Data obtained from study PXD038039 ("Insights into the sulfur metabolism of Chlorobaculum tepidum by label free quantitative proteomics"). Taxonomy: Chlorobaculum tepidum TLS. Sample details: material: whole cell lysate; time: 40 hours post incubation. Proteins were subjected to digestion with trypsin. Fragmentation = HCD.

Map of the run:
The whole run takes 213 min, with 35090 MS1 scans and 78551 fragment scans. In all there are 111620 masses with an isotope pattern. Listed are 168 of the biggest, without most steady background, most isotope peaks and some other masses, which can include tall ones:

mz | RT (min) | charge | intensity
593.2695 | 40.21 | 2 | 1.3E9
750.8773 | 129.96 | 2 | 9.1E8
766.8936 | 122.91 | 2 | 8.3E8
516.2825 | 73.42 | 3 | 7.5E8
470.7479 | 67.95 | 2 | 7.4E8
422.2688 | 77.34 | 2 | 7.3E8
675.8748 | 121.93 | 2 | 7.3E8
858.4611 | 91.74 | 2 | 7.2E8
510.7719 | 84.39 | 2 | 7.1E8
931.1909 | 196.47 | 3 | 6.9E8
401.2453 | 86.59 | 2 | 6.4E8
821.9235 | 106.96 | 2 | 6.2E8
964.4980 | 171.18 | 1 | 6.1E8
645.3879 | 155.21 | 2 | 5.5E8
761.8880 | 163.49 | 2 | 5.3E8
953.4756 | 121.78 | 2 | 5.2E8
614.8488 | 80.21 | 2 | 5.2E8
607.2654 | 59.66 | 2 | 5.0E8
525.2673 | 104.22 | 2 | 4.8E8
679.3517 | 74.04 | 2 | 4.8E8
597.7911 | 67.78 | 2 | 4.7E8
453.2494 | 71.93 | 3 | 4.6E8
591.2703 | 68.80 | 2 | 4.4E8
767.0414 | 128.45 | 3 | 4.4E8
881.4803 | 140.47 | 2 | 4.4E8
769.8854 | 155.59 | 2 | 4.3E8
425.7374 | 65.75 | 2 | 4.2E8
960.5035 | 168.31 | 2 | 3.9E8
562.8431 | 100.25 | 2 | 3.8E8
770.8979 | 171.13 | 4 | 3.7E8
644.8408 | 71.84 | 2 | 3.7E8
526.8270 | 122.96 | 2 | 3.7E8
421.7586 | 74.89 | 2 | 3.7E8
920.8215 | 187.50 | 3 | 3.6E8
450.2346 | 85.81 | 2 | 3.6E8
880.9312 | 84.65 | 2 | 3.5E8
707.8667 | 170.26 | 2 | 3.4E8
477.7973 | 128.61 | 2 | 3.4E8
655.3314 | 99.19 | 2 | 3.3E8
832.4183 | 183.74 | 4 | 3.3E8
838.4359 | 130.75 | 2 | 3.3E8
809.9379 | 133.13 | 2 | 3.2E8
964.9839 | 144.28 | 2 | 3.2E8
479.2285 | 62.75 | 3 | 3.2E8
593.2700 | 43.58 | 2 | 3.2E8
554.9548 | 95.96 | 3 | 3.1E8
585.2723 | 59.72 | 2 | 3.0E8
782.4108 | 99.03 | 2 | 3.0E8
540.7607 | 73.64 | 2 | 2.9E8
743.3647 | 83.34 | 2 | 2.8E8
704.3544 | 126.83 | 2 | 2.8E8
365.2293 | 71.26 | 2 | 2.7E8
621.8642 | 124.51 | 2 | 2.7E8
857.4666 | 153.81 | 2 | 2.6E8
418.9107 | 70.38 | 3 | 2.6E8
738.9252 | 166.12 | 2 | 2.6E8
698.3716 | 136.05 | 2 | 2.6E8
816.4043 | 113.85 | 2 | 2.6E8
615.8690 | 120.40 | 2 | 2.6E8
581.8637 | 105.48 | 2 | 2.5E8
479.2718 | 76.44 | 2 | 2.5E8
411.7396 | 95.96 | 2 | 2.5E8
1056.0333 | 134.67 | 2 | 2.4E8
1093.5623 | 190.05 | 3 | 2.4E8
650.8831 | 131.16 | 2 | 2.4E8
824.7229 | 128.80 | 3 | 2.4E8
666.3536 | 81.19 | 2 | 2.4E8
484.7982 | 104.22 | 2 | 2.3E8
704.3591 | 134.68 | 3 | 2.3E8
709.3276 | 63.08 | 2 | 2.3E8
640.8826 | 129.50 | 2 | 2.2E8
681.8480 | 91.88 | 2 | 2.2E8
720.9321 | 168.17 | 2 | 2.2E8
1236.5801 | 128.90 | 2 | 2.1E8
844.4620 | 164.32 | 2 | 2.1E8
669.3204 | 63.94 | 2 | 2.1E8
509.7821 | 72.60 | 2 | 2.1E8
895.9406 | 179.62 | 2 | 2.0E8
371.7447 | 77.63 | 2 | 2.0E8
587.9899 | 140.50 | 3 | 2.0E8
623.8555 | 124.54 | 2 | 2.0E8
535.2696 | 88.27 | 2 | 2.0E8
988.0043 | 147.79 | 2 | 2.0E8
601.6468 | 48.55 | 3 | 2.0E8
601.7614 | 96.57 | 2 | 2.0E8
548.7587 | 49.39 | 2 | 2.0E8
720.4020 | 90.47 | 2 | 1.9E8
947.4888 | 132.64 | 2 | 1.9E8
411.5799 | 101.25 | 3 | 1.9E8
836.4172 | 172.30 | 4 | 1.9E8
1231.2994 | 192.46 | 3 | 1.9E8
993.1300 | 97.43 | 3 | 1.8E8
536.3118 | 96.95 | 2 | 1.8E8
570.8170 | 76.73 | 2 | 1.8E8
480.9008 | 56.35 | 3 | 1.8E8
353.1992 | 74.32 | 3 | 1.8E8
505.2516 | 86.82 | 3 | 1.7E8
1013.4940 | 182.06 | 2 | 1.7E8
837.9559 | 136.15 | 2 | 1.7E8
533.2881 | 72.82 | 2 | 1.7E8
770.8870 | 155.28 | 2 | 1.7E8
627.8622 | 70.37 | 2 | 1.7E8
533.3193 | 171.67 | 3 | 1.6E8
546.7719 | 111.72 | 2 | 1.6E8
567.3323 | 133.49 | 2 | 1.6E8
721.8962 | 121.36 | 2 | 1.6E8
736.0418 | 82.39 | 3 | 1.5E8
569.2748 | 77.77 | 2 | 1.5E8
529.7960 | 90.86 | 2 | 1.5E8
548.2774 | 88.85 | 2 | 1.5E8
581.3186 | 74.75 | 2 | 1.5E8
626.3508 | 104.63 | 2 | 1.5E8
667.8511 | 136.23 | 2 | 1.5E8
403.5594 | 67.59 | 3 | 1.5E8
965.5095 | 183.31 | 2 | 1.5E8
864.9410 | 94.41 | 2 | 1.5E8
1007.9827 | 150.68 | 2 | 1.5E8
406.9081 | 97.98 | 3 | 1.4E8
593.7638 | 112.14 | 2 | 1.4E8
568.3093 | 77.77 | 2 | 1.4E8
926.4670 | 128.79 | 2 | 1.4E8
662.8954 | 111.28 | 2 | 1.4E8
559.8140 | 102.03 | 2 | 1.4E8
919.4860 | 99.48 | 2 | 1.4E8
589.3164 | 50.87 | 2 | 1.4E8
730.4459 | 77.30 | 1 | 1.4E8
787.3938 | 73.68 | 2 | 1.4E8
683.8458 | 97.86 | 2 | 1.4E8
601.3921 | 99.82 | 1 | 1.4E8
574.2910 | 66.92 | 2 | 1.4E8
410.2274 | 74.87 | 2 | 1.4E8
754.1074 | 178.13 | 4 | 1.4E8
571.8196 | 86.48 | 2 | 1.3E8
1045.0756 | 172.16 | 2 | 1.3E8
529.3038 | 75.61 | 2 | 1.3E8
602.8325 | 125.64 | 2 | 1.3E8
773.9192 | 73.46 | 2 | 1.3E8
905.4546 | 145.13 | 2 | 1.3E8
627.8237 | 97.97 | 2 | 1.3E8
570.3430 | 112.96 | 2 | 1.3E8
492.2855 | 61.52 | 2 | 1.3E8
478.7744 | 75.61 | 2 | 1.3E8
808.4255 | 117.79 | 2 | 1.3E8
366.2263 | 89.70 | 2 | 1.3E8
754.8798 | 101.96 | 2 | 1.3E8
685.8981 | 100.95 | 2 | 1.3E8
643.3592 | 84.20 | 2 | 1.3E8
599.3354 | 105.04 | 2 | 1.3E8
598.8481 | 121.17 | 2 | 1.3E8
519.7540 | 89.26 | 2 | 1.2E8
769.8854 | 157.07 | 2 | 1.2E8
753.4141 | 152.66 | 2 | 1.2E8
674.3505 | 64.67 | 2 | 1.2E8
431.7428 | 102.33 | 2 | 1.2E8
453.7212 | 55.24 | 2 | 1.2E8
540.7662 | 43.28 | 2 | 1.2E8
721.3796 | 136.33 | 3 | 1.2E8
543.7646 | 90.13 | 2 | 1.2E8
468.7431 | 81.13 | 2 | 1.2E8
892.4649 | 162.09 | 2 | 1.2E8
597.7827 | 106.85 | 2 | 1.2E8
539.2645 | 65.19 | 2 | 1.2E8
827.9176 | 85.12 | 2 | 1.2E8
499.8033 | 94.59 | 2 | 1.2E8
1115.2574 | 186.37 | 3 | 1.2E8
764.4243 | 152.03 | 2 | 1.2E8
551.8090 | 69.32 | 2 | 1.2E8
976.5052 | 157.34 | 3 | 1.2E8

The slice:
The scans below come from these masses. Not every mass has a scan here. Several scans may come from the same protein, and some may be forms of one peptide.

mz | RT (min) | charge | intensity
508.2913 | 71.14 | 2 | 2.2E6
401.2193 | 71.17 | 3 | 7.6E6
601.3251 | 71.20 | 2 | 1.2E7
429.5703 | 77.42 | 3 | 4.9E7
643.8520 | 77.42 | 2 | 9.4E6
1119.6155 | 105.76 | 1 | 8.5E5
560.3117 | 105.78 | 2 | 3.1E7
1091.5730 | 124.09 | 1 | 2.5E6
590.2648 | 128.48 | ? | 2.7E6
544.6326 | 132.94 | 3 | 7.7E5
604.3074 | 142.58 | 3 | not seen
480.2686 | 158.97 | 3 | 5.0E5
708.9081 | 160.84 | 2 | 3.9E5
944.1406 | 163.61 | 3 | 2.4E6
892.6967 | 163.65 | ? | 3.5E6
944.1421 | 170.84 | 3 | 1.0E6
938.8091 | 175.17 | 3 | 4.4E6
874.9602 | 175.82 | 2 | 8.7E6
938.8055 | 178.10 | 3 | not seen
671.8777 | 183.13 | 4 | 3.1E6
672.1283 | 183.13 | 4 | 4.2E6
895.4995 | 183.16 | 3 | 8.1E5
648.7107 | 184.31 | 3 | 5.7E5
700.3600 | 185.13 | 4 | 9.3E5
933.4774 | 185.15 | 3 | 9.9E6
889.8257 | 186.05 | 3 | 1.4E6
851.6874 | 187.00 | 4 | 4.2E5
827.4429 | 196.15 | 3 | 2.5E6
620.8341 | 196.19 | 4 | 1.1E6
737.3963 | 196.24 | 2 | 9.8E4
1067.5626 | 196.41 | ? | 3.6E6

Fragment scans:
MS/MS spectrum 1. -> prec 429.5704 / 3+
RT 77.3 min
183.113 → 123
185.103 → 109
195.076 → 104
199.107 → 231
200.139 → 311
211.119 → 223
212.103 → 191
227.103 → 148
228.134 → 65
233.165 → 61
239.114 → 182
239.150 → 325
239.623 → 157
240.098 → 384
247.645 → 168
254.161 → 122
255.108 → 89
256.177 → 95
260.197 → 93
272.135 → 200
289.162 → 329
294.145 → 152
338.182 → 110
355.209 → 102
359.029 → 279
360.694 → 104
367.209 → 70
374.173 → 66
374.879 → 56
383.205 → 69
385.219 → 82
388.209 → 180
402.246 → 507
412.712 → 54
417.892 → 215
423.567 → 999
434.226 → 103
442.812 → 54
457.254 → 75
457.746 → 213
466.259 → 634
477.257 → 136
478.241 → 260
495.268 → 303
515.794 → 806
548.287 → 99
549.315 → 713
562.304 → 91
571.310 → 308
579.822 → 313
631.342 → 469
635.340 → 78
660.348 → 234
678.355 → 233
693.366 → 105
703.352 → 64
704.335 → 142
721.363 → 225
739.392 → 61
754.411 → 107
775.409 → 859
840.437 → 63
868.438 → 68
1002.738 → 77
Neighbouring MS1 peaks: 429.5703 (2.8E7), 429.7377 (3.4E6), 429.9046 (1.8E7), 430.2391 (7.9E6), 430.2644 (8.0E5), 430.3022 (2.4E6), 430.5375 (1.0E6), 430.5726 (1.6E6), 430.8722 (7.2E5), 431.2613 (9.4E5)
Peak labels:
199.107 internal-PE-CO
200.139 internal-QV-CO
227.103 internal-PE
228.134 internal-QV
239.114 b2-H2O
240.098 b2-NH3
247.645 b4-H2O 2+
254.161 internal-RP
256.177 internal-VR
272.135 y2-NH3
289.162 y2
338.182 b3-H2O
360.694 b6-H2O 2+
374.173 internal-PEF
383.205 internal-RPE
385.219 y3-NH3
388.209 y6 2+
402.246 y3
423.567 precursor-H2O 3+
434.226 b7-H2O 2+
457.254 y7-H2O 2+
457.746 y7-NH3 2+
466.259 y7 2+
495.268 b4-NH3
515.794 y8 2+
548.287 b9-NH3 2+
549.315 y4
571.310 y9-NH3 2+
579.822 y9 2+
660.348 y5-H2O
678.355 y5
721.363 b6-NH3
775.409 y6
868.438 b7-NH3
Candidate sequences: {"QQVRPEFLNR": 0.99}
Source protein: Probable chaperone protein ClpB 1 (clpB1, Q8KG79)

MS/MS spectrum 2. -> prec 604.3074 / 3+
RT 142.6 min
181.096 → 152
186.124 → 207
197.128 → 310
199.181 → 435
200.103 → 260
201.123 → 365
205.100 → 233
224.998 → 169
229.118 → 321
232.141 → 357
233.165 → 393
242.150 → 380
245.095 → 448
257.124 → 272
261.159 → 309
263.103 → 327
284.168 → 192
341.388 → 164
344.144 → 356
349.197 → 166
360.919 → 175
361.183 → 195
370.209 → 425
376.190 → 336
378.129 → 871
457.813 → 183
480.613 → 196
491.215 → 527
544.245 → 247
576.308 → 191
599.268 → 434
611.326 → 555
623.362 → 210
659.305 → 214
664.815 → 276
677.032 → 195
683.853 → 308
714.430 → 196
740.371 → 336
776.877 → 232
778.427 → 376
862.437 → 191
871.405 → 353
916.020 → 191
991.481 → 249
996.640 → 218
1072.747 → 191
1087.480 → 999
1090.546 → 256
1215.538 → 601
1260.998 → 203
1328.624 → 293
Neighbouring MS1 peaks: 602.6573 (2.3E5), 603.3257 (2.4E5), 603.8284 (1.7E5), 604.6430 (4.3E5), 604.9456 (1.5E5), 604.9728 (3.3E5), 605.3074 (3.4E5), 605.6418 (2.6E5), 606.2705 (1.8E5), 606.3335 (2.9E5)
Peak labels:
181.096 y3 2+
232.141 y2
242.150 b3
257.124 internal-GAQ
361.183 y3
370.209 b4
544.245 y9 2+
599.268 y10-H2O 2+
611.326 y5
664.815 y11 2+
740.371 y6
776.877 y13-NH3 2+
871.405 y7
1087.480 y9
1215.538 y10
1328.624 y11
Candidate sequences: {"IGAQLIQSEMEHLEGR": 0.99}
Source protein: Probable chaperone protein ClpB 1 (clpB1, Q8KG79)

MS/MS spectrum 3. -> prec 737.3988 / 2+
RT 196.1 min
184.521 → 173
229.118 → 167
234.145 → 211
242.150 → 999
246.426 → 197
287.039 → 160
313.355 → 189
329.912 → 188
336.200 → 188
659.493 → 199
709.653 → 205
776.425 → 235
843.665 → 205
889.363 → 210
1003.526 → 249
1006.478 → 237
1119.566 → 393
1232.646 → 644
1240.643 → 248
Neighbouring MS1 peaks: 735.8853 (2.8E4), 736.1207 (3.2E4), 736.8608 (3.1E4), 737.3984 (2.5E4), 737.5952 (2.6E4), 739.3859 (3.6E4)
Peak labels:
229.118 internal-LD
234.145 y2
242.150 b2
776.425 y7
1006.478 y9
1119.566 y10
1232.646 y11
1240.643 b11
Candidate sequences: {"LQILDDGRLTDSK": 0.90}
Source protein: Probable chaperone protein ClpB 1 (clpB1, Q8KG79)

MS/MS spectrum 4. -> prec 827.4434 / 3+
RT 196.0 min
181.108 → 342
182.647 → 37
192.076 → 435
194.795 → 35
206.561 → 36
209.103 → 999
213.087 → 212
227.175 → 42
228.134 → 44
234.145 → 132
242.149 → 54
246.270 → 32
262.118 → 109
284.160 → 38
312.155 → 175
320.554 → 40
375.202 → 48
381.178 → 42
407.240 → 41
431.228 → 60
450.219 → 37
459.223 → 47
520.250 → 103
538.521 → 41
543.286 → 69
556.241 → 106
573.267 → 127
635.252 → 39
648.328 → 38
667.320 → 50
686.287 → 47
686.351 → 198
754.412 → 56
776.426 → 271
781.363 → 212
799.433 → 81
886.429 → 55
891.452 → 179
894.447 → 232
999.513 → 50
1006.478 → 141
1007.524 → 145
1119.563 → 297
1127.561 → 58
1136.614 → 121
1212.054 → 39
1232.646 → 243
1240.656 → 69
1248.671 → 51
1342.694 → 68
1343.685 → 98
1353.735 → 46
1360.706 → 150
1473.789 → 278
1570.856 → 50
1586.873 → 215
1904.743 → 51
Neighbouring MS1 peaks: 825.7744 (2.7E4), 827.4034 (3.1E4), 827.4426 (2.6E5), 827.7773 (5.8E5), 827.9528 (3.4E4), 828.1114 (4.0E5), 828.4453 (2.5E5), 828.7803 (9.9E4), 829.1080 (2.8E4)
Against scan 3, the neutral mass is about 1006.53 Da heavier. Recurring here: scan 3's y2, y7, y9, y10 and y11. Shifted by that mass: that scan's b2 to 1248.671 (b11 here).
Peak labels:
181.108 a2
209.103 b2
213.087 internal-PD
227.175 internal-IL
228.134 internal-NI
234.145 y2
242.149 internal-LQ
262.118 internal-FN
312.155 internal-PDV
375.202 internal-FNI
450.219 y4
459.223 internal-PDVF
520.250 b5
573.267 internal-PDVFN
667.320 b6
686.351 internal-PDVFNI
776.426 y7
781.363 b7
891.452 y8
894.447 b8
1006.478 y9
1007.524 b9
1119.563 y10
1136.614 y20 2+
1232.646 y11
1240.656 precursor 2+
1248.671 b11
1342.694 y12-H2O
1343.685 y12-NH3
1360.706 y12
1473.789 y13
1586.873 y14
Candidate sequences: {"AHPDVFNILLQILDDGRLTDSK": 0.99}
Source protein: Probable chaperone protein ClpB 1 (clpB1, Q8KG79)

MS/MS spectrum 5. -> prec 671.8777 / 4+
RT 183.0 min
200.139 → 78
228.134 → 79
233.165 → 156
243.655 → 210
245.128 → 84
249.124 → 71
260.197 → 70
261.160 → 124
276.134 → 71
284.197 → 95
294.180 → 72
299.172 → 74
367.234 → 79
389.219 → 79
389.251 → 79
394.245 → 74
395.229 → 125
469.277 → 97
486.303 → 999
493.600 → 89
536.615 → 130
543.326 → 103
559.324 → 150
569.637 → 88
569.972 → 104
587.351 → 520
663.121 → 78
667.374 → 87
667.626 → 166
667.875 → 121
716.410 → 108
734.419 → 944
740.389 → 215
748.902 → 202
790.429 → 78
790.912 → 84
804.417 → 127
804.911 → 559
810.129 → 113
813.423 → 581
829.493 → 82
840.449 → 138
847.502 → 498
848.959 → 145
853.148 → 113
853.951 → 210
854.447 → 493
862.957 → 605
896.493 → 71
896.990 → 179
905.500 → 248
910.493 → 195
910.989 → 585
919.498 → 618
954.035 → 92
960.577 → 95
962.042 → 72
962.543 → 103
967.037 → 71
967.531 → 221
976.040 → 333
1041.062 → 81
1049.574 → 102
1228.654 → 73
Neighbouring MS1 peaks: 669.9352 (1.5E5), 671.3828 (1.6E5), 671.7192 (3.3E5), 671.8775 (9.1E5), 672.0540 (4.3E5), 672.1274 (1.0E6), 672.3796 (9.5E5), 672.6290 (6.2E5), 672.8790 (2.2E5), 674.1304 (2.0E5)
Peak labels:
200.139 internal-QV-CO
228.134 internal-QV
233.165 internal-FL-CO
243.655 y4 2+
249.124 internal-FT
261.160 internal-FL
294.180 y5 2+
389.251 y3
469.277 y4-NH3
486.303 y4
587.351 y5
667.374 precursor-H2O 4+
667.626 precursor-NH3 4+
667.875 precursor-NH3 4+ isotope
716.410 y6-H2O
734.419 y6
740.389 b12-NH3 2+
748.902 b12 2+
804.417 b13-H2O 2+
804.911 b13-NH3 2+
810.129 y20 3+
813.423 b13 2+
829.493 y7-H2O
847.502 y7
853.951 b14-H2O 2+
854.447 b14-NH3 2+
862.957 b14 2+
910.493 b15-H2O 2+
910.989 b15-NH3 2+
919.498 b15 2+
967.037 b16-H2O 2+
967.531 b16-NH3 2+
976.040 b16 2+
1041.062 b17-NH3 2+
1049.574 b17 2+
Candidate sequences: {"QQVRPEFLNRIDEVILFTPLTR": 0.90}
Source protein: Probable chaperone protein ClpB 1 (clpB1, Q8KG79)

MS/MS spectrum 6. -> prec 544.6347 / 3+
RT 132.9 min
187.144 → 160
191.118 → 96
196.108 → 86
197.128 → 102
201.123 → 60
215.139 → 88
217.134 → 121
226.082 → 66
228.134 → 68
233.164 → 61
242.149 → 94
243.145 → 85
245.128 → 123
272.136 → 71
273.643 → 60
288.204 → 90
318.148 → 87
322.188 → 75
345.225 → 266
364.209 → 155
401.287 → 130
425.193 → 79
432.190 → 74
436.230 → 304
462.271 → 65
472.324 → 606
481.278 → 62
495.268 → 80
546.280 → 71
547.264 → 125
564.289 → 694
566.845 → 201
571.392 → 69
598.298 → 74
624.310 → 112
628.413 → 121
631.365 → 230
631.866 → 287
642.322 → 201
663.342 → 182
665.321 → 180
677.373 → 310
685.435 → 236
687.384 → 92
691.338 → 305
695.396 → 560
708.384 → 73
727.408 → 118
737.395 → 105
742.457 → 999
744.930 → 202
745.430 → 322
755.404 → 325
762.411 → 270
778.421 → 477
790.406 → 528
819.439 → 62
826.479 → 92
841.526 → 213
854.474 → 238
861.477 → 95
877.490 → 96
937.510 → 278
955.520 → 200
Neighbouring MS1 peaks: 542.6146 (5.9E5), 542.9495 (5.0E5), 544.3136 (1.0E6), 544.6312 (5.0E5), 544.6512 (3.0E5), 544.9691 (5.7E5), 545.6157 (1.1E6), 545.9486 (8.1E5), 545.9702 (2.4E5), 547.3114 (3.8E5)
Peak labels:
226.082 b2-H2O
272.136 y2-NH3
436.230 y3
495.268 b4-H2O
546.280 y4-H2O
547.264 y4-NH3
564.289 y4
624.310 b5-H2O
642.322 b5
677.373 y5
727.408 a6
737.395 b6-H2O
755.404 b6
778.421 y6
826.479 a7
854.474 b7
877.490 y7
937.510 b8-H2O
955.520 b8
Candidate sequences: {"ENLREIVTIQFNR": 0.99}
Source protein: Probable chaperone protein ClpB 1 (clpB1, Q8KG79)

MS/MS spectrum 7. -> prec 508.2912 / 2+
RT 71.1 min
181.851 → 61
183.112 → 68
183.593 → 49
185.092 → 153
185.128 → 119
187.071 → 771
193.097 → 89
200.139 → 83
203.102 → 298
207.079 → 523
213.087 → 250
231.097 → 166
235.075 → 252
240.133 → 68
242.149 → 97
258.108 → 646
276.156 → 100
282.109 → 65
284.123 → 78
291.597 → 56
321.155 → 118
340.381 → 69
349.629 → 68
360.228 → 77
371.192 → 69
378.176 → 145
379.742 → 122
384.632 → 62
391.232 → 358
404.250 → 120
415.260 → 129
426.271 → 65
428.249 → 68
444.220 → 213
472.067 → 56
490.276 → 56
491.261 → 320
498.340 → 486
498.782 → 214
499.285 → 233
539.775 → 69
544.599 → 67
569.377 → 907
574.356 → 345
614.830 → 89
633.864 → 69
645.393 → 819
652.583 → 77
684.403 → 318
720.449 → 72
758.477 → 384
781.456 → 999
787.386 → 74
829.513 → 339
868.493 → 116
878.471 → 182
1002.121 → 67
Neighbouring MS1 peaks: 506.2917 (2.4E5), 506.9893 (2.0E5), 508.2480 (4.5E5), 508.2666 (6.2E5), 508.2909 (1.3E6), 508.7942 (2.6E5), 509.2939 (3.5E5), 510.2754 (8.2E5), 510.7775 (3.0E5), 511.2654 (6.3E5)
Peak labels:
187.071 b2
242.149 internal-LAG
258.108 b3
276.156 y2
371.192 b4
379.742 y7 2+
404.250 y3
415.260 y8 2+
428.249 internal-GLKE
499.285 precursor-H2O 2+
574.356 y5
645.393 y6
758.477 y7
829.513 y8
Candidate sequences: {"DAALAGLKEK": 0.99}
Source protein: Probable chaperone protein ClpB 1 (clpB1, Q8KG79)

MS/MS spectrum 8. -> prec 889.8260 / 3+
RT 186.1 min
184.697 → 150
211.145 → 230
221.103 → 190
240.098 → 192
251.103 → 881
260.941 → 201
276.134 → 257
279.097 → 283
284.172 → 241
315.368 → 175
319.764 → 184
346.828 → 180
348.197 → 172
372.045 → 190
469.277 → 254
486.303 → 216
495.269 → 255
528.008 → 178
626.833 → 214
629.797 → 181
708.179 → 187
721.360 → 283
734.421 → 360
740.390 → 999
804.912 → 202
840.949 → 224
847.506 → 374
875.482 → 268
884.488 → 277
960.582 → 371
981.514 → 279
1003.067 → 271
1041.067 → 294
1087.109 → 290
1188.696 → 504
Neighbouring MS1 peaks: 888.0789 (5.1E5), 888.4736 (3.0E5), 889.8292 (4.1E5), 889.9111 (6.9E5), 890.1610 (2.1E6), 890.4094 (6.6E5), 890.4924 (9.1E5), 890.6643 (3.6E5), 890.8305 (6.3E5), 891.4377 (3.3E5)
Against scan 5, this peptide measures about 17.03 Da lighter. The peaks in common include scan 5's y4, y6 and y7. Moved by the same mass, divided by the ion's charge: that scan's b12 2+ to 740.390, b13 2+ to 804.912, b17 2+ to 1041.067.
Peak labels:
211.145 internal-PL
240.098 b2
469.277 y4-NH3
486.303 y4
495.269 b4
721.360 b6
734.421 y6
740.390 b12 2+
804.912 b13 2+
847.506 y7
960.582 y8
981.514 b8
1041.067 b17 2+
1087.109 y18 2+
1188.696 y10
Candidate sequences: {"(-17.03)-QQVRPEFLNRIDEVILFTPLTR": 0.99}
Source protein: Probable chaperone protein ClpB 1 (clpB1, Q8KG79)

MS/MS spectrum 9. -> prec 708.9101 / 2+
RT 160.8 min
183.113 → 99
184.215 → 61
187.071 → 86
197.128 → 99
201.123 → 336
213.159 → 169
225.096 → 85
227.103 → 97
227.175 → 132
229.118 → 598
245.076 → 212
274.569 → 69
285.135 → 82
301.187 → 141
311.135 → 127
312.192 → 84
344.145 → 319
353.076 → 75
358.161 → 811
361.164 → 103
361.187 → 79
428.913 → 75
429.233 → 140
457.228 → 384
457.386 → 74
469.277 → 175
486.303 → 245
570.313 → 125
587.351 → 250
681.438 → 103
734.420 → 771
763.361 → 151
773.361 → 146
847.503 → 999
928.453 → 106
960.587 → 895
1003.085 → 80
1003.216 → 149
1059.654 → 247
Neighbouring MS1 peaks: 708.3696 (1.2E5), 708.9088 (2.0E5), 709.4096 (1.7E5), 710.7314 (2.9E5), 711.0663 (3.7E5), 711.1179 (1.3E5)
Relative to scan 5, the neutral mass is about 1267.68 Da lighter. Recurring here: scan 5's y4, y5, y6 and y7.
Peak labels:
201.123 a2
213.159 internal-VI
227.175 internal-IL
229.118 b2
245.076 internal-DE
312.192 internal-TPL
344.145 internal-DEV
358.161 b3
429.233 a4
457.228 b4
469.277 y4-NH3
486.303 y4
570.313 b5
587.351 y5
734.420 y6
847.503 y7
960.587 y8
1059.654 y9
Candidate sequences: {"IDEVILFTPLTR": 0.99}
Source protein: Probable chaperone protein ClpB 1 (clpB1, Q8KG79)

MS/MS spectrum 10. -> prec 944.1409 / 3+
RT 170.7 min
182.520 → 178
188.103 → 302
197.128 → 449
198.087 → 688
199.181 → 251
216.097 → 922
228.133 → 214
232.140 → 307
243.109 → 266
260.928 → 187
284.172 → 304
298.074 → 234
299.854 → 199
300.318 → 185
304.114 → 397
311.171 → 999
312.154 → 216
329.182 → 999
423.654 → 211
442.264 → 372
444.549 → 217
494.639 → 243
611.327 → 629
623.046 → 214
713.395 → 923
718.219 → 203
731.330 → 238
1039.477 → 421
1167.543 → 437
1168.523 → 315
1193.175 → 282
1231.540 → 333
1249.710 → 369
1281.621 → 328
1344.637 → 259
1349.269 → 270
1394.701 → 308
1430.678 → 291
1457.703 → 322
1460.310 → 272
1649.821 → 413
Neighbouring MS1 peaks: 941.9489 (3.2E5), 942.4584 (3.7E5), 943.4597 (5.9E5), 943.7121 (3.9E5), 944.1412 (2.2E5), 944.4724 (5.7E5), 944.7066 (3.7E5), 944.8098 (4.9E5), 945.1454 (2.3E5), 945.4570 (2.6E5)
Peak labels:
188.103 a2
198.087 b2-H2O
216.097 b2
228.133 internal-NI
232.140 y2
311.171 b3-H2O
312.154 b3-NH3
329.182 b3
442.264 b4
611.327 y5
1039.477 y9-CH4SO
1167.543 y10-CH4SO
1231.540 y10
1344.637 y11
1457.703 y12
1649.821 y15-CH4SO
Candidate sequences: {"NTIIIM(+15.99)TSNIGAQLIQSEM(+15.99)EHLEGR": 0.90}
Source protein: Probable chaperone protein ClpB 1 (clpB1, Q8KG79)

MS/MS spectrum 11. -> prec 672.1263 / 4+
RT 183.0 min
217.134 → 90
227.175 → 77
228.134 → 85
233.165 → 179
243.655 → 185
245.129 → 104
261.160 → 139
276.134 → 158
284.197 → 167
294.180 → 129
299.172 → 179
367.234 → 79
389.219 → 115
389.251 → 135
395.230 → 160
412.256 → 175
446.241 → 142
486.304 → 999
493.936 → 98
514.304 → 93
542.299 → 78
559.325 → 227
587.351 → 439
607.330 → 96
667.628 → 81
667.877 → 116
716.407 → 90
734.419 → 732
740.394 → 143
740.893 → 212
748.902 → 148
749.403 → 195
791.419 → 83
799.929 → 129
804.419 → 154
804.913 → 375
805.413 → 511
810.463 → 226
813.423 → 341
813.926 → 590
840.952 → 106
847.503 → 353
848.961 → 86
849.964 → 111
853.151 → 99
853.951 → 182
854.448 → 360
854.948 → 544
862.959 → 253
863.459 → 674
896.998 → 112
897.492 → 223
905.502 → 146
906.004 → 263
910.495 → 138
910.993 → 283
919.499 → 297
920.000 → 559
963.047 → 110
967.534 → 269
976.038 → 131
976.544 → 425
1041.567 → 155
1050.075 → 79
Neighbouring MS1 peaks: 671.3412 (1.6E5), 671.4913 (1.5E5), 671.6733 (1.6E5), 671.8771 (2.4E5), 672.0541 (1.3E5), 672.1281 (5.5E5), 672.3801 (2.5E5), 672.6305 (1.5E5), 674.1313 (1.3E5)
Peak labels:
227.175 internal-IL
228.134 internal-QV
233.165 internal-FL-CO
243.655 y4 2+
261.160 internal-FL
294.180 y5 2+
389.251 y3
486.304 y4
587.351 y5
667.628 precursor-H2O 4+
667.877 precursor-NH3 4+
716.407 y6-H2O
734.419 y6
740.394 b12-H2O 2+
740.893 b12-NH3 2+
749.403 b12 2+
804.913 b13-H2O 2+
805.413 b13-NH3 2+
810.463 y20 3+
813.926 b13 2+
847.503 y7
853.151 y21 3+
854.448 b14-H2O 2+
854.948 b14-NH3 2+
863.459 b14 2+
910.993 b15-H2O 2+
920.000 b15 2+
967.534 b16-H2O 2+
976.544 b16 2+
1041.567 b17-NH3 2+
1050.075 b17 2+
Candidate sequences: {"QQVRPEFLN(+0.98)RIDEVILFTPLTR": 0.45, "QQ(+0.98)VRPEFLNRIDEVILFTPLTR": 0.20, "Q(+0.98)QVRPEFLNRIDEVILFTPLTR": 0.05, "QQVRPEFLNRIDEVILFTPLTR picked at isotope +1": 0.05}
Source protein: Probable chaperone protein ClpB 1 (clpB1, Q8KG79), if the peptide is right

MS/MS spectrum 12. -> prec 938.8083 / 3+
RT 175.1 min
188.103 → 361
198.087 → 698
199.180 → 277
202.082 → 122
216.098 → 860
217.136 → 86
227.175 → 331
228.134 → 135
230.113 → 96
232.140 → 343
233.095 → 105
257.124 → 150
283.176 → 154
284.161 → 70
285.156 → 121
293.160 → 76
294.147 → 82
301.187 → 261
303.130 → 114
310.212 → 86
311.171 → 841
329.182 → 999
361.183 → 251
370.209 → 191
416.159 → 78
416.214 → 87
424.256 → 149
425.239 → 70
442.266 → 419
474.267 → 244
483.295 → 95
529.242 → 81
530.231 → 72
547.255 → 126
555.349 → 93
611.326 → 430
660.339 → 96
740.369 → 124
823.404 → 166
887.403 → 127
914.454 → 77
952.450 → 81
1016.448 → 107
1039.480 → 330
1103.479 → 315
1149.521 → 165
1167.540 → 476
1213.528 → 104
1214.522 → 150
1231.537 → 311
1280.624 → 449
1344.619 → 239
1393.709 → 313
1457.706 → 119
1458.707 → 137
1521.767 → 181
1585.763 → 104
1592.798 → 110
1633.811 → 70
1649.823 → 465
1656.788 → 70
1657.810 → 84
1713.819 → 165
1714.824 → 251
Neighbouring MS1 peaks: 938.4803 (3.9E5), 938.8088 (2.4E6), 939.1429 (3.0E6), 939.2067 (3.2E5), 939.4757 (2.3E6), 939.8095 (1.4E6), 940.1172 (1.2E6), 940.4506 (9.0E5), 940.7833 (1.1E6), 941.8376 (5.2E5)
Compared with scan 10, the neutral mass is about 16.00 Da lighter. Recurring here: scan 10's b2, b3, b4, y2, y5, y10, y11 and y12.
Peak labels:
188.103 a2
198.087 b2-H2O
199.180 internal-II-CO
202.082 internal-SN
216.098 b2
227.175 internal-II
228.134 internal-NI
232.140 y2
233.095 internal-MT
257.124 internal-GAQ
285.156 internal-NIG
301.187 a3
303.130 internal-TSN
311.171 b3-H2O
329.182 b3
361.183 y3
370.209 internal-IGAQ
416.214 internal-TSNI
424.256 b4-H2O
425.239 b4-NH3
442.266 b4
474.267 y4
483.295 internal-QLIQ
555.349 b5
611.326 y5
740.369 y6
823.404 y7-CH4SO
887.403 y7
952.450 y8-CH4SO
1016.448 y8
1039.480 y9-CH4SO
1103.479 y9
1167.540 y10-CH4SO
1213.528 y10-H2O
1214.522 y10-H2O isotope
1231.537 y10
1280.624 y11-CH4SO
1344.619 y11
1393.709 y12-CH4SO
1457.706 y12
1458.707 y12 isotope
1521.767 y13-CH4SO
1585.763 y13
1592.798 y14-CH4SO
1649.823 y15-CH4SO
1656.788 y14
1713.819 y15
1714.824 y15 isotope
Candidate sequences: {"NTIIIMTSNIGAQLIQSEM(+15.99)EHLEGR": 0.99}
Source protein: Probable chaperone protein ClpB 1 (clpB1, Q8KG79)

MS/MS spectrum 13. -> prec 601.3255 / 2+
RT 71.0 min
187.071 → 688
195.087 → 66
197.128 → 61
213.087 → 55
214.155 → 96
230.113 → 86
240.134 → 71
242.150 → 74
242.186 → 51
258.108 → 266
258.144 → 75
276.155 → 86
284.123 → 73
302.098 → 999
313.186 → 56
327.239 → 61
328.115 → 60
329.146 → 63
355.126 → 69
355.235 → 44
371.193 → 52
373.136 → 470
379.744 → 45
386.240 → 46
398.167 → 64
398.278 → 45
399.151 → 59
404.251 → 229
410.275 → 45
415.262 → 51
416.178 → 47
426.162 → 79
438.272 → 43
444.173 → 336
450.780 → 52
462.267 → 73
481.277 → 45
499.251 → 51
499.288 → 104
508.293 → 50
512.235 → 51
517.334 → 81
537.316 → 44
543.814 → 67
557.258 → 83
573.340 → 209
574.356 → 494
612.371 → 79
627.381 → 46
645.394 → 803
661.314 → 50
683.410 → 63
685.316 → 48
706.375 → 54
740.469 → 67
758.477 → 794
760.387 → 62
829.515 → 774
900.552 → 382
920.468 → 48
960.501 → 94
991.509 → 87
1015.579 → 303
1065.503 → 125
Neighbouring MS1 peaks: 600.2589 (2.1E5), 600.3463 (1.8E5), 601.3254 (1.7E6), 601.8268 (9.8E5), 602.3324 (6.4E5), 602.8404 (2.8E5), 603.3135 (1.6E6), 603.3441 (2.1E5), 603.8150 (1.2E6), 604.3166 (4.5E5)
Against scan 7, the neutral mass is about 186.07 Da heavier. Recurring here: scan 7's y2, y3, y5, y6, y7, y7 2+, y8 and y8 2+. Moved by the same mass: scan 7's b3 to 444.173 (b5 here), b4 to 557.258 (b6 here).
Peak labels:
187.071 b2
242.150 internal-LAG
242.186 internal-LK
258.108 internal-ADA
258.144 y2-H2O
276.155 y2
302.098 b3
313.186 internal-ALAG
329.146 internal-ADAA
355.126 b4-H2O
355.235 internal-LAGL
371.193 internal-DAAL
373.136 b4
379.744 y7 2+
386.240 y3-H2O
404.251 y3
415.262 y8 2+
416.178 a5
426.162 b5-H2O
444.173 b5
450.780 y9 2+
499.288 y10-H2O 2+
508.293 y10 2+
517.334 y4
543.814 y11 2+
557.258 b6
574.356 y5
627.381 y6-H2O
645.394 y6
685.316 b8
740.469 y7-H2O
758.477 y7
829.515 y8
900.552 y9
1015.579 y10
Candidate sequences: {"DADAALAGLKEK": 0.99}
Source protein: Probable chaperone protein ClpB 1 (clpB1, Q8KG79)

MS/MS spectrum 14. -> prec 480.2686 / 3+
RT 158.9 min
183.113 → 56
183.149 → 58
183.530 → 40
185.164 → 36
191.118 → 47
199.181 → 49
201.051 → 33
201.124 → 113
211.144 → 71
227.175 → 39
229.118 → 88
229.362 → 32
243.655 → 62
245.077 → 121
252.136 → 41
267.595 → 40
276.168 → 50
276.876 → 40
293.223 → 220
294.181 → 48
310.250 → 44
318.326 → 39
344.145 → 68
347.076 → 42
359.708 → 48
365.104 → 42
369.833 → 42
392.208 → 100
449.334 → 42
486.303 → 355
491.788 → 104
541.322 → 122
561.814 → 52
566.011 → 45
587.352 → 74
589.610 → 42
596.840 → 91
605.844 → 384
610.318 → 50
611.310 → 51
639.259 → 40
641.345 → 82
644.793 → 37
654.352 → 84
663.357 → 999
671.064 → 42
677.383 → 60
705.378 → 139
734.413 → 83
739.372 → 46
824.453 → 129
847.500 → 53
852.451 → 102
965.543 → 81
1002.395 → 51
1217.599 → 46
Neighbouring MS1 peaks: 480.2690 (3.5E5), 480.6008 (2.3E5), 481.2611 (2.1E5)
Peak labels: no assignments
Candidate sequences: unassigned

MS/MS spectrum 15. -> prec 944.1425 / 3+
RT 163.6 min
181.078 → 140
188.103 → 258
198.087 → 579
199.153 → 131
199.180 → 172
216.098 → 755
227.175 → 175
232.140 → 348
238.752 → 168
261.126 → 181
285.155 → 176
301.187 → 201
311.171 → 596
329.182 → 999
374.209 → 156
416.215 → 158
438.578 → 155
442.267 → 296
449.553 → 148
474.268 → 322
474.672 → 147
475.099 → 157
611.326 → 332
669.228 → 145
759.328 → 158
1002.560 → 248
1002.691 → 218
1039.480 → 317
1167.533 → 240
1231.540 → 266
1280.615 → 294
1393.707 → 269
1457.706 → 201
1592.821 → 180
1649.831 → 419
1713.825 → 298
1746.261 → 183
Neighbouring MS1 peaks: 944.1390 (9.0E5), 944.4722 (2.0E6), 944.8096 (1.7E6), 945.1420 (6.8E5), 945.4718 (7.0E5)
Same precursor as scan 10, but 7 min earlier. Recurring here: scan 10's b2, b3, b4, y2, y5, y10 and y12.
Peak labels:
188.103 a2
198.087 b2-H2O
199.180 internal-II-CO
216.098 b2
227.175 internal-II
232.140 y2
261.126 internal-IM(+15.99)
285.155 internal-NIG
301.187 a3
311.171 b3-H2O
329.182 b3
374.209 internal-IIM(+15.99)
416.215 internal-TSNI
442.267 b4
474.268 y4
611.326 y5
1039.480 y9-CH4SO
1167.533 y10-CH4SO
1231.540 y10
1280.615 y11-CH4SO
1393.707 y12-CH4SO
1457.706 y12
1649.831 y15-CH4SO
1713.825 y15
Candidate sequences: {"NTIIIM(+15.99)TSNIGAQLIQSEM(+15.99)EHLEGR": 0.90}
Source protein: Probable chaperone protein ClpB 1 (clpB1, Q8KG79)

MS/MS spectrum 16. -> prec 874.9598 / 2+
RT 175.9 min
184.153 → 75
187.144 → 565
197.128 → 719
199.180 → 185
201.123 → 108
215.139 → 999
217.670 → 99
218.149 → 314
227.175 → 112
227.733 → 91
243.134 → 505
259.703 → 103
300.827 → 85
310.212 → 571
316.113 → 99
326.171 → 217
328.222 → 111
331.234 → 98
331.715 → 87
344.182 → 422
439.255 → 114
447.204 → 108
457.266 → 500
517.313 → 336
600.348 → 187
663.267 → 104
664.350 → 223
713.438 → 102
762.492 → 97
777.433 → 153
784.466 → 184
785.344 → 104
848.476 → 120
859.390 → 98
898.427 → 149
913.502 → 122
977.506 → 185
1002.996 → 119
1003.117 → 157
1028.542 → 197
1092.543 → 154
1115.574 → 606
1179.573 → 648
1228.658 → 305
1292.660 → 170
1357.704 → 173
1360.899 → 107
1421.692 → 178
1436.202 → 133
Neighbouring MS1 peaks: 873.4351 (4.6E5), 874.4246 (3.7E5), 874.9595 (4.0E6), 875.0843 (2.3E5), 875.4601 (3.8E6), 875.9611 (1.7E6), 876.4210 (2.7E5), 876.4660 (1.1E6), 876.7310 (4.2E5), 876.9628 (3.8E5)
Peak labels:
187.144 a2
197.128 b2-H2O
201.123 y2-NH3
215.139 b2
218.149 y2
243.134 internal-LE
310.212 b3-H2O
316.113 internal-DEA
326.171 internal-TLE-H2O
328.222 b3
331.234 y3
344.182 internal-TLE
439.255 b4-H2O
447.204 internal-LM(+15.99)W
457.266 b4
517.313 y4
600.348 y5-CH4SO
664.350 y5
713.438 y6-CH4SO
777.433 y6
848.476 y7
977.506 y8
1028.542 y9-CH4SO
1092.543 y9
1115.574 y10-CH4SO
1179.573 y10
1228.658 y11-CH4SO
1292.660 y11
1357.704 y12-CH4SO
1421.692 y12
Candidate sequences: {"ITLEISDEALM(+15.99)WLAK": 0.99}
Source protein: Probable chaperone protein ClpB 1 (clpB1, Q8KG79)

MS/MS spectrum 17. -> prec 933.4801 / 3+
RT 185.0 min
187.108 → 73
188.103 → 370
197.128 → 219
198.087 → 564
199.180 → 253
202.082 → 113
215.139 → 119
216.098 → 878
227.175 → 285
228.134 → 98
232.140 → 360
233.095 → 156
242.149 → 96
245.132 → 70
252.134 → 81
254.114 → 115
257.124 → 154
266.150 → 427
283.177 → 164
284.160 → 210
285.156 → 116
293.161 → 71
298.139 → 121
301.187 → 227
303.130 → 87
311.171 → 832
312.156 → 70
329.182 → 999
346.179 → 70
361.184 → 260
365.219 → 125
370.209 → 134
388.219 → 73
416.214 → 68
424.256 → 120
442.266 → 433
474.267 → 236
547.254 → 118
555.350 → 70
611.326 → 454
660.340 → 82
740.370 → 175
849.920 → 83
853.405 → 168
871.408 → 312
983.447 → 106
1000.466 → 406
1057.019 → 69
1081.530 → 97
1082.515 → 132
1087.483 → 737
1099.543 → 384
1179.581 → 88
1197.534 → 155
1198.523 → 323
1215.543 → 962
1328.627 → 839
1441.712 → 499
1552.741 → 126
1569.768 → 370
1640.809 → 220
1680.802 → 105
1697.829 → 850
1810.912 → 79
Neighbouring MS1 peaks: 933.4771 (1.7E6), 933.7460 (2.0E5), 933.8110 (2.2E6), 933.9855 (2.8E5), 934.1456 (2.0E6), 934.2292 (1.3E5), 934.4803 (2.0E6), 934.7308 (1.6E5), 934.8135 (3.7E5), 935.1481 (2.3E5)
Compared with scan 12, the neutral mass is about 15.98 Da lighter. Shared peaks include that scan's b3, b4, b5, y2, y3, y4, y5 and y6. Shifted by that mass: that scan's y7 to 871.408, y9 to 1087.483, y10 to 1215.543, y11 to 1328.627, y12 to 1441.712.
Peak labels:
188.103 a2
197.128 internal-TI-H2O
198.087 b2-H2O
199.180 internal-II-CO
202.082 internal-SN
215.139 internal-TI
216.098 b2
227.175 internal-II
228.134 internal-NI
232.140 y2
233.095 internal-MT
242.149 internal-QL
245.132 internal-IM
257.124 internal-GAQ
285.156 internal-NIG
301.187 a3
303.130 internal-TSN
311.171 b3-H2O
312.156 b3-NH3
329.182 b3
346.179 internal-IMT
361.184 y3
370.209 internal-IGAQ
416.214 internal-TSNI
424.256 b4-H2O
442.266 b4
474.267 y4
555.350 b5
611.326 y5
740.370 y6
853.405 y7-H2O
871.408 y7
1057.019 y19 2+
1087.483 y9
1197.534 y10-H2O
1198.523 y10-NH3
1215.543 y10
1328.627 y11
1441.712 y12
1552.741 y13-NH3
1569.768 y13
1640.809 y14
1680.802 y15-NH3
1697.829 y15
1810.912 y16
Candidate sequences: {"NTIIIMTSNIGAQLIQSEMEHLEGR": 0.99}
Source protein: Probable chaperone protein ClpB 1 (clpB1, Q8KG79)

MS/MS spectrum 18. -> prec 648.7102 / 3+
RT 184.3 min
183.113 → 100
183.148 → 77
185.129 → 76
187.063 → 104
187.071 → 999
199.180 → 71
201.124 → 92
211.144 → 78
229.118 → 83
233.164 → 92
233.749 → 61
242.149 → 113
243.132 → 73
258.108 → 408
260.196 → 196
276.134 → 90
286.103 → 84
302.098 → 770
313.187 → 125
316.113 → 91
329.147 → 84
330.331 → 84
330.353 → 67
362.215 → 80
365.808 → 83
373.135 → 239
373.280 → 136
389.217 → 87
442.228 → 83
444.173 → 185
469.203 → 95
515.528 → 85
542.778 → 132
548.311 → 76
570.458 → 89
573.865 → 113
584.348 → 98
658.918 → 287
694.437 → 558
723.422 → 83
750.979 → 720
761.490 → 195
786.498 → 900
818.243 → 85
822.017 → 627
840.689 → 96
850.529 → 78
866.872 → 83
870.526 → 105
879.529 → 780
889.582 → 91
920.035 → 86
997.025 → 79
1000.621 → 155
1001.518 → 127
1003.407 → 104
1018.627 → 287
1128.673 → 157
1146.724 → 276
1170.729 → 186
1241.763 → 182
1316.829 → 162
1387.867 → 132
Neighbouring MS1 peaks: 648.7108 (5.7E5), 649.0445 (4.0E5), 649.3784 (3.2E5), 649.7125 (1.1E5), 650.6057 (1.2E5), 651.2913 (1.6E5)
Compared with scan 13, this peptide measures about 742.47 Da heavier. Shared peaks include scan 13's b2, b3, b4 and b5. Shifted by that mass, divided by the ion's charge: that scan's y2 to 1018.627 (y8 here), y3 to 1146.724 (y9 here), y5 to 1316.829 (y11 here), y6 to 1387.867 (y12 here), y7 2+ to 750.979 (y13 2+ here).
Peak labels:
185.129 internal-AL
187.071 b2
242.149 internal-QL
258.108 internal-ADA
260.196 y2
276.134 internal-FQ
302.098 b3
313.187 internal-ALAG
329.147 internal-ADAA
373.135 b4
373.280 y3
389.217 internal-LFQ
444.173 b5
573.865 y9 2+
658.918 y11 2+
694.437 y12 2+
750.979 y13 2+
761.490 y6
786.498 y14 2+
822.017 y15 2+
870.526 y16-H2O 2+
879.529 y16 2+
889.582 y7
1000.621 y8-H2O
1018.627 y8
1146.724 y9
1316.829 y11
1387.867 y12
Candidate sequences: {"DADAALAGLKEKLFQLLK": 0.99}
Source protein: Probable chaperone protein ClpB 1 (clpB1, Q8KG79)

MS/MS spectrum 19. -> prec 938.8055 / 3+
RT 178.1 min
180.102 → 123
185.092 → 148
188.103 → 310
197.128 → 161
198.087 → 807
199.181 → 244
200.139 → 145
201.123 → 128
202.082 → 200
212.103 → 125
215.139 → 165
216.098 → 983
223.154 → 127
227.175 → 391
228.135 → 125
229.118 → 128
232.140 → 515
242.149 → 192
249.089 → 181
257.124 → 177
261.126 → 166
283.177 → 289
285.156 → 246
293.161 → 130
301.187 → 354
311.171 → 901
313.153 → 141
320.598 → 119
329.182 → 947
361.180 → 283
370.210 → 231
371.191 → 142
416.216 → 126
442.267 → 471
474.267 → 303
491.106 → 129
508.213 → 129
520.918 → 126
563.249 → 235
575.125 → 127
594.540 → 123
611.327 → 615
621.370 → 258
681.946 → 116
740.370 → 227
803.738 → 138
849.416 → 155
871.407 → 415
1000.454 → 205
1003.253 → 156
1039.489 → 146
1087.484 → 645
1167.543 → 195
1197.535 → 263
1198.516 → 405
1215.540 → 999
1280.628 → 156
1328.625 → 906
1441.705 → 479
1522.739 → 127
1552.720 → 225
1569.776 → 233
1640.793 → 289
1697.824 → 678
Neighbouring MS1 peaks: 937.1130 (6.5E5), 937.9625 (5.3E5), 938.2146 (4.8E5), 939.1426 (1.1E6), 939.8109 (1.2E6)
The same precursor as scan 12, but 3 min later. A modification may sit on another residue here, which would move the fragments between the two sites. Recurring here: that scan's b2, b3, b4, y2, y3, y4, y5 and y6.
Peak labels:
188.103 a2
197.128 internal-TI-H2O
198.087 b2-H2O
199.181 internal-II-CO
200.139 internal-NI-CO
202.082 internal-SN
215.139 internal-TI
216.098 b2
227.175 internal-II
228.135 internal-NI
232.140 y2
242.149 internal-QL
249.089 internal-M(+15.99)T
257.124 internal-GAQ
261.126 internal-IM(+15.99)
285.156 internal-NIG
301.187 a3
311.171 b3-H2O
329.182 b3
361.180 y3
370.210 internal-IGAQ
416.216 internal-TSNI
442.267 b4
474.267 y4
611.327 y5
740.370 y6
849.416 y15 2+
871.407 y7
1000.454 y8
1087.484 y9
1197.535 y10-H2O
1198.516 y10-NH3
1215.540 y10
1328.625 y11
1441.705 y12
1569.776 y13
1640.793 y14
1697.824 y15
Candidate sequences: {"NTIIIM(+15.99)TSNIGAQLIQSEMEHLEGR": 0.99}
Source protein: Probable chaperone protein ClpB 1 (clpB1, Q8KG79)

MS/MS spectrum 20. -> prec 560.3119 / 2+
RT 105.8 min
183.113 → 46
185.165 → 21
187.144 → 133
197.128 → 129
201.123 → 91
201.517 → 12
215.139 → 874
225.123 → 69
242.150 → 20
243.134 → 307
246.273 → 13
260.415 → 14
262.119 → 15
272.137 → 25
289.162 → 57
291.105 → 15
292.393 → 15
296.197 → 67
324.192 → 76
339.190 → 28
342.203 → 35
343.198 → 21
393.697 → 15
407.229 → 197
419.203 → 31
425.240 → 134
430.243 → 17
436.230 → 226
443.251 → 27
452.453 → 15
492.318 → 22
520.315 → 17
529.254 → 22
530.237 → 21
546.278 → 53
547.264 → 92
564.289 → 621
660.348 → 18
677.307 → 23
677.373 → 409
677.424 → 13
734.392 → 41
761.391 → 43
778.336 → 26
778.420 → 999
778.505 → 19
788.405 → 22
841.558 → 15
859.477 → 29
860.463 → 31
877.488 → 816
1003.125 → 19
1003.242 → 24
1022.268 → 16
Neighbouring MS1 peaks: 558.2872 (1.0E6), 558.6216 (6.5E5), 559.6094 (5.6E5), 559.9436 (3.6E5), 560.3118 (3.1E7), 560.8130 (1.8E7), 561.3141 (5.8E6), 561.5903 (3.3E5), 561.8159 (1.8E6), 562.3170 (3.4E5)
Compared with scan 6, the neutral mass is about 512.27 Da lighter. Recurring here: scan 6's y3, y4, y5, y6 and y7. Shifted by that mass: that scan's b6 to 243.134 (b2 here), b7 to 342.203 (b3 here), b8 to 443.251 (b4 here).
Peak labels:
183.113 internal-VT-H2O
201.123 internal-VT
215.139 a2
225.123 b2-H2O
242.150 internal-IQ
243.134 b2
262.119 internal-FN
272.137 y2-NH3
289.162 y2
324.192 b3-H2O
339.190 y5 2+
342.203 b3
343.198 internal-TIQ
419.203 y3-NH3
425.240 b4-H2O
430.243 y7-H2O 2+
436.230 y3
443.251 b4
546.278 y4-H2O
547.264 y4-NH3
564.289 y4
660.348 y5-NH3
677.373 y5
761.391 y6-NH3
778.420 y6
859.477 y7-H2O
860.463 y7-NH3
877.488 y7
Candidate sequences: {"EIVTIQFNR": 0.99}
Source protein: Probable chaperone protein ClpB 1 (clpB1, Q8KG79)

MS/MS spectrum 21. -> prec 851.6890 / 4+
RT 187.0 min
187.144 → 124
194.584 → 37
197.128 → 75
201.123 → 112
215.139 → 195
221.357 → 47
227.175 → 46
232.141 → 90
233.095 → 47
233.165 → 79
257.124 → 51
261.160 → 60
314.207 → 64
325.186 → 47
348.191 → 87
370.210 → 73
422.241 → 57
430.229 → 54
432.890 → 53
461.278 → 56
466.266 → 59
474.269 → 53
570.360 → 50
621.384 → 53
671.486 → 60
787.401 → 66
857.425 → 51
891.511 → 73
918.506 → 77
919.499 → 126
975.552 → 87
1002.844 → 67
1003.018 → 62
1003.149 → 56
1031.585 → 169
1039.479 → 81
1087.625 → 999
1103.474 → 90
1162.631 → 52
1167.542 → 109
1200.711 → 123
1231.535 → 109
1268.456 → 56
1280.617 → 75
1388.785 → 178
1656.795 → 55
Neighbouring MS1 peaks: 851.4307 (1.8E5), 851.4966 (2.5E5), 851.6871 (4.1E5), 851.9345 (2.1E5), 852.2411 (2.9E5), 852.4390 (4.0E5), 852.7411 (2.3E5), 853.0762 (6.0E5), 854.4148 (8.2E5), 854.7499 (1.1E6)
Relative to scan 15, the neutral mass is about 573.32 Da heavier. Shared peaks include that scan's y2, y4 and y10.
Peak labels:
201.123 b2
232.141 y2
474.269 y4
787.401 b7-H2O
857.425 y15 2+
918.506 b8
1031.585 b9
1039.479 y9-CH4SO
1103.474 y9
1167.542 y10-CH4SO
1231.535 y10
1280.617 y11-CH4SO
1656.795 y14
Candidate sequences: {"TVNFKNTIIIMTSNIGAQLIQSEM(+15.99)EHLEGR": 0.90}
Source protein: Probable chaperone protein ClpB 1 (clpB1, Q8KG79)

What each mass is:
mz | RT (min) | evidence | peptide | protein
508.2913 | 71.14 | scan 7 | DAALAGLKEK | clpB1
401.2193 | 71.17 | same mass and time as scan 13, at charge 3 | DADAALAGLKEK | clpB1
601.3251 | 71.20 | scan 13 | DADAALAGLKEK | clpB1
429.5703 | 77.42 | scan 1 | QQVRPEFLNR | clpB1
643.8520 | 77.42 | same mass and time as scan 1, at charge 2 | QQVRPEFLNR | clpB1
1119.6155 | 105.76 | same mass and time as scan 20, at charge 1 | EIVTIQFNR | clpB1
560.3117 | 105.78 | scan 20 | EIVTIQFNR | clpB1
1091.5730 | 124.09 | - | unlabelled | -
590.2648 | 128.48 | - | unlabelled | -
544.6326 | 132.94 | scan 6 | ENLREIVTIQFNR | clpB1
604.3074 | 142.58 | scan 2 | IGAQLIQSEMEHLEGR | clpB1
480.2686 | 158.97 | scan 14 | unlabelled | -
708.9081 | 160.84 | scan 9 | IDEVILFTPLTR | clpB1
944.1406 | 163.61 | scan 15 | NTIIIM(+15.99)TSNIGAQLIQSEM(+15.99)EHLEGR | clpB1
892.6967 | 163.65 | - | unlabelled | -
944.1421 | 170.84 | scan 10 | NTIIIM(+15.99)TSNIGAQLIQSEM(+15.99)EHLEGR | clpB1
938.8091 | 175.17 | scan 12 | NTIIIMTSNIGAQLIQSEM(+15.99)EHLEGR | clpB1
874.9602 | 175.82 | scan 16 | ITLEISDEALM(+15.99)WLAK | clpB1
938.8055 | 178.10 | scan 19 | NTIIIM(+15.99)TSNIGAQLIQSEMEHLEGR | clpB1
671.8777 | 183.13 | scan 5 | QQVRPEFLNRIDEVILFTPLTR | clpB1
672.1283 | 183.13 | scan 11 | QQVRPEFLN(+0.98)RIDEVILFTPLTR (only a guess) | clpB1, if the peptide is right
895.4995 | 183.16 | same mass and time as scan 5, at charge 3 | QQVRPEFLNRIDEVILFTPLTR | clpB1
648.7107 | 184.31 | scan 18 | DADAALAGLKEKLFQLLK | clpB1
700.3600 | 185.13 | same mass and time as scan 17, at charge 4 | NTIIIMTSNIGAQLIQSEMEHLEGR | clpB1
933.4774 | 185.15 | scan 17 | NTIIIMTSNIGAQLIQSEMEHLEGR | clpB1
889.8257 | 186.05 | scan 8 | (-17.03)-QQVRPEFLNRIDEVILFTPLTR | clpB1
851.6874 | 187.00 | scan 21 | TVNFKNTIIIMTSNIGAQLIQSEM(+15.99)EHLEGR | clpB1
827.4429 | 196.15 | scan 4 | AHPDVFNILLQILDDGRLTDSK | clpB1
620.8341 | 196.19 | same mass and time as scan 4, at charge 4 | AHPDVFNILLQILDDGRLTDSK | clpB1
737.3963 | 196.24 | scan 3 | LQILDDGRLTDSK | clpB1
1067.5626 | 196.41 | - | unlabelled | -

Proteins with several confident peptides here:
- Scans 1, 2, 3, 4, 5, 6, 7, 8, 9, 10, 12, 13, 15, 16, 17, 18, 19, 20 and 21: 14 peptides of Probable chaperone protein ClpB 1 (clpB1, Q8KG79). These scans cover residues 255-276, 279-361 and 371-385 of its 438 residues. Scan 11 may belong here too.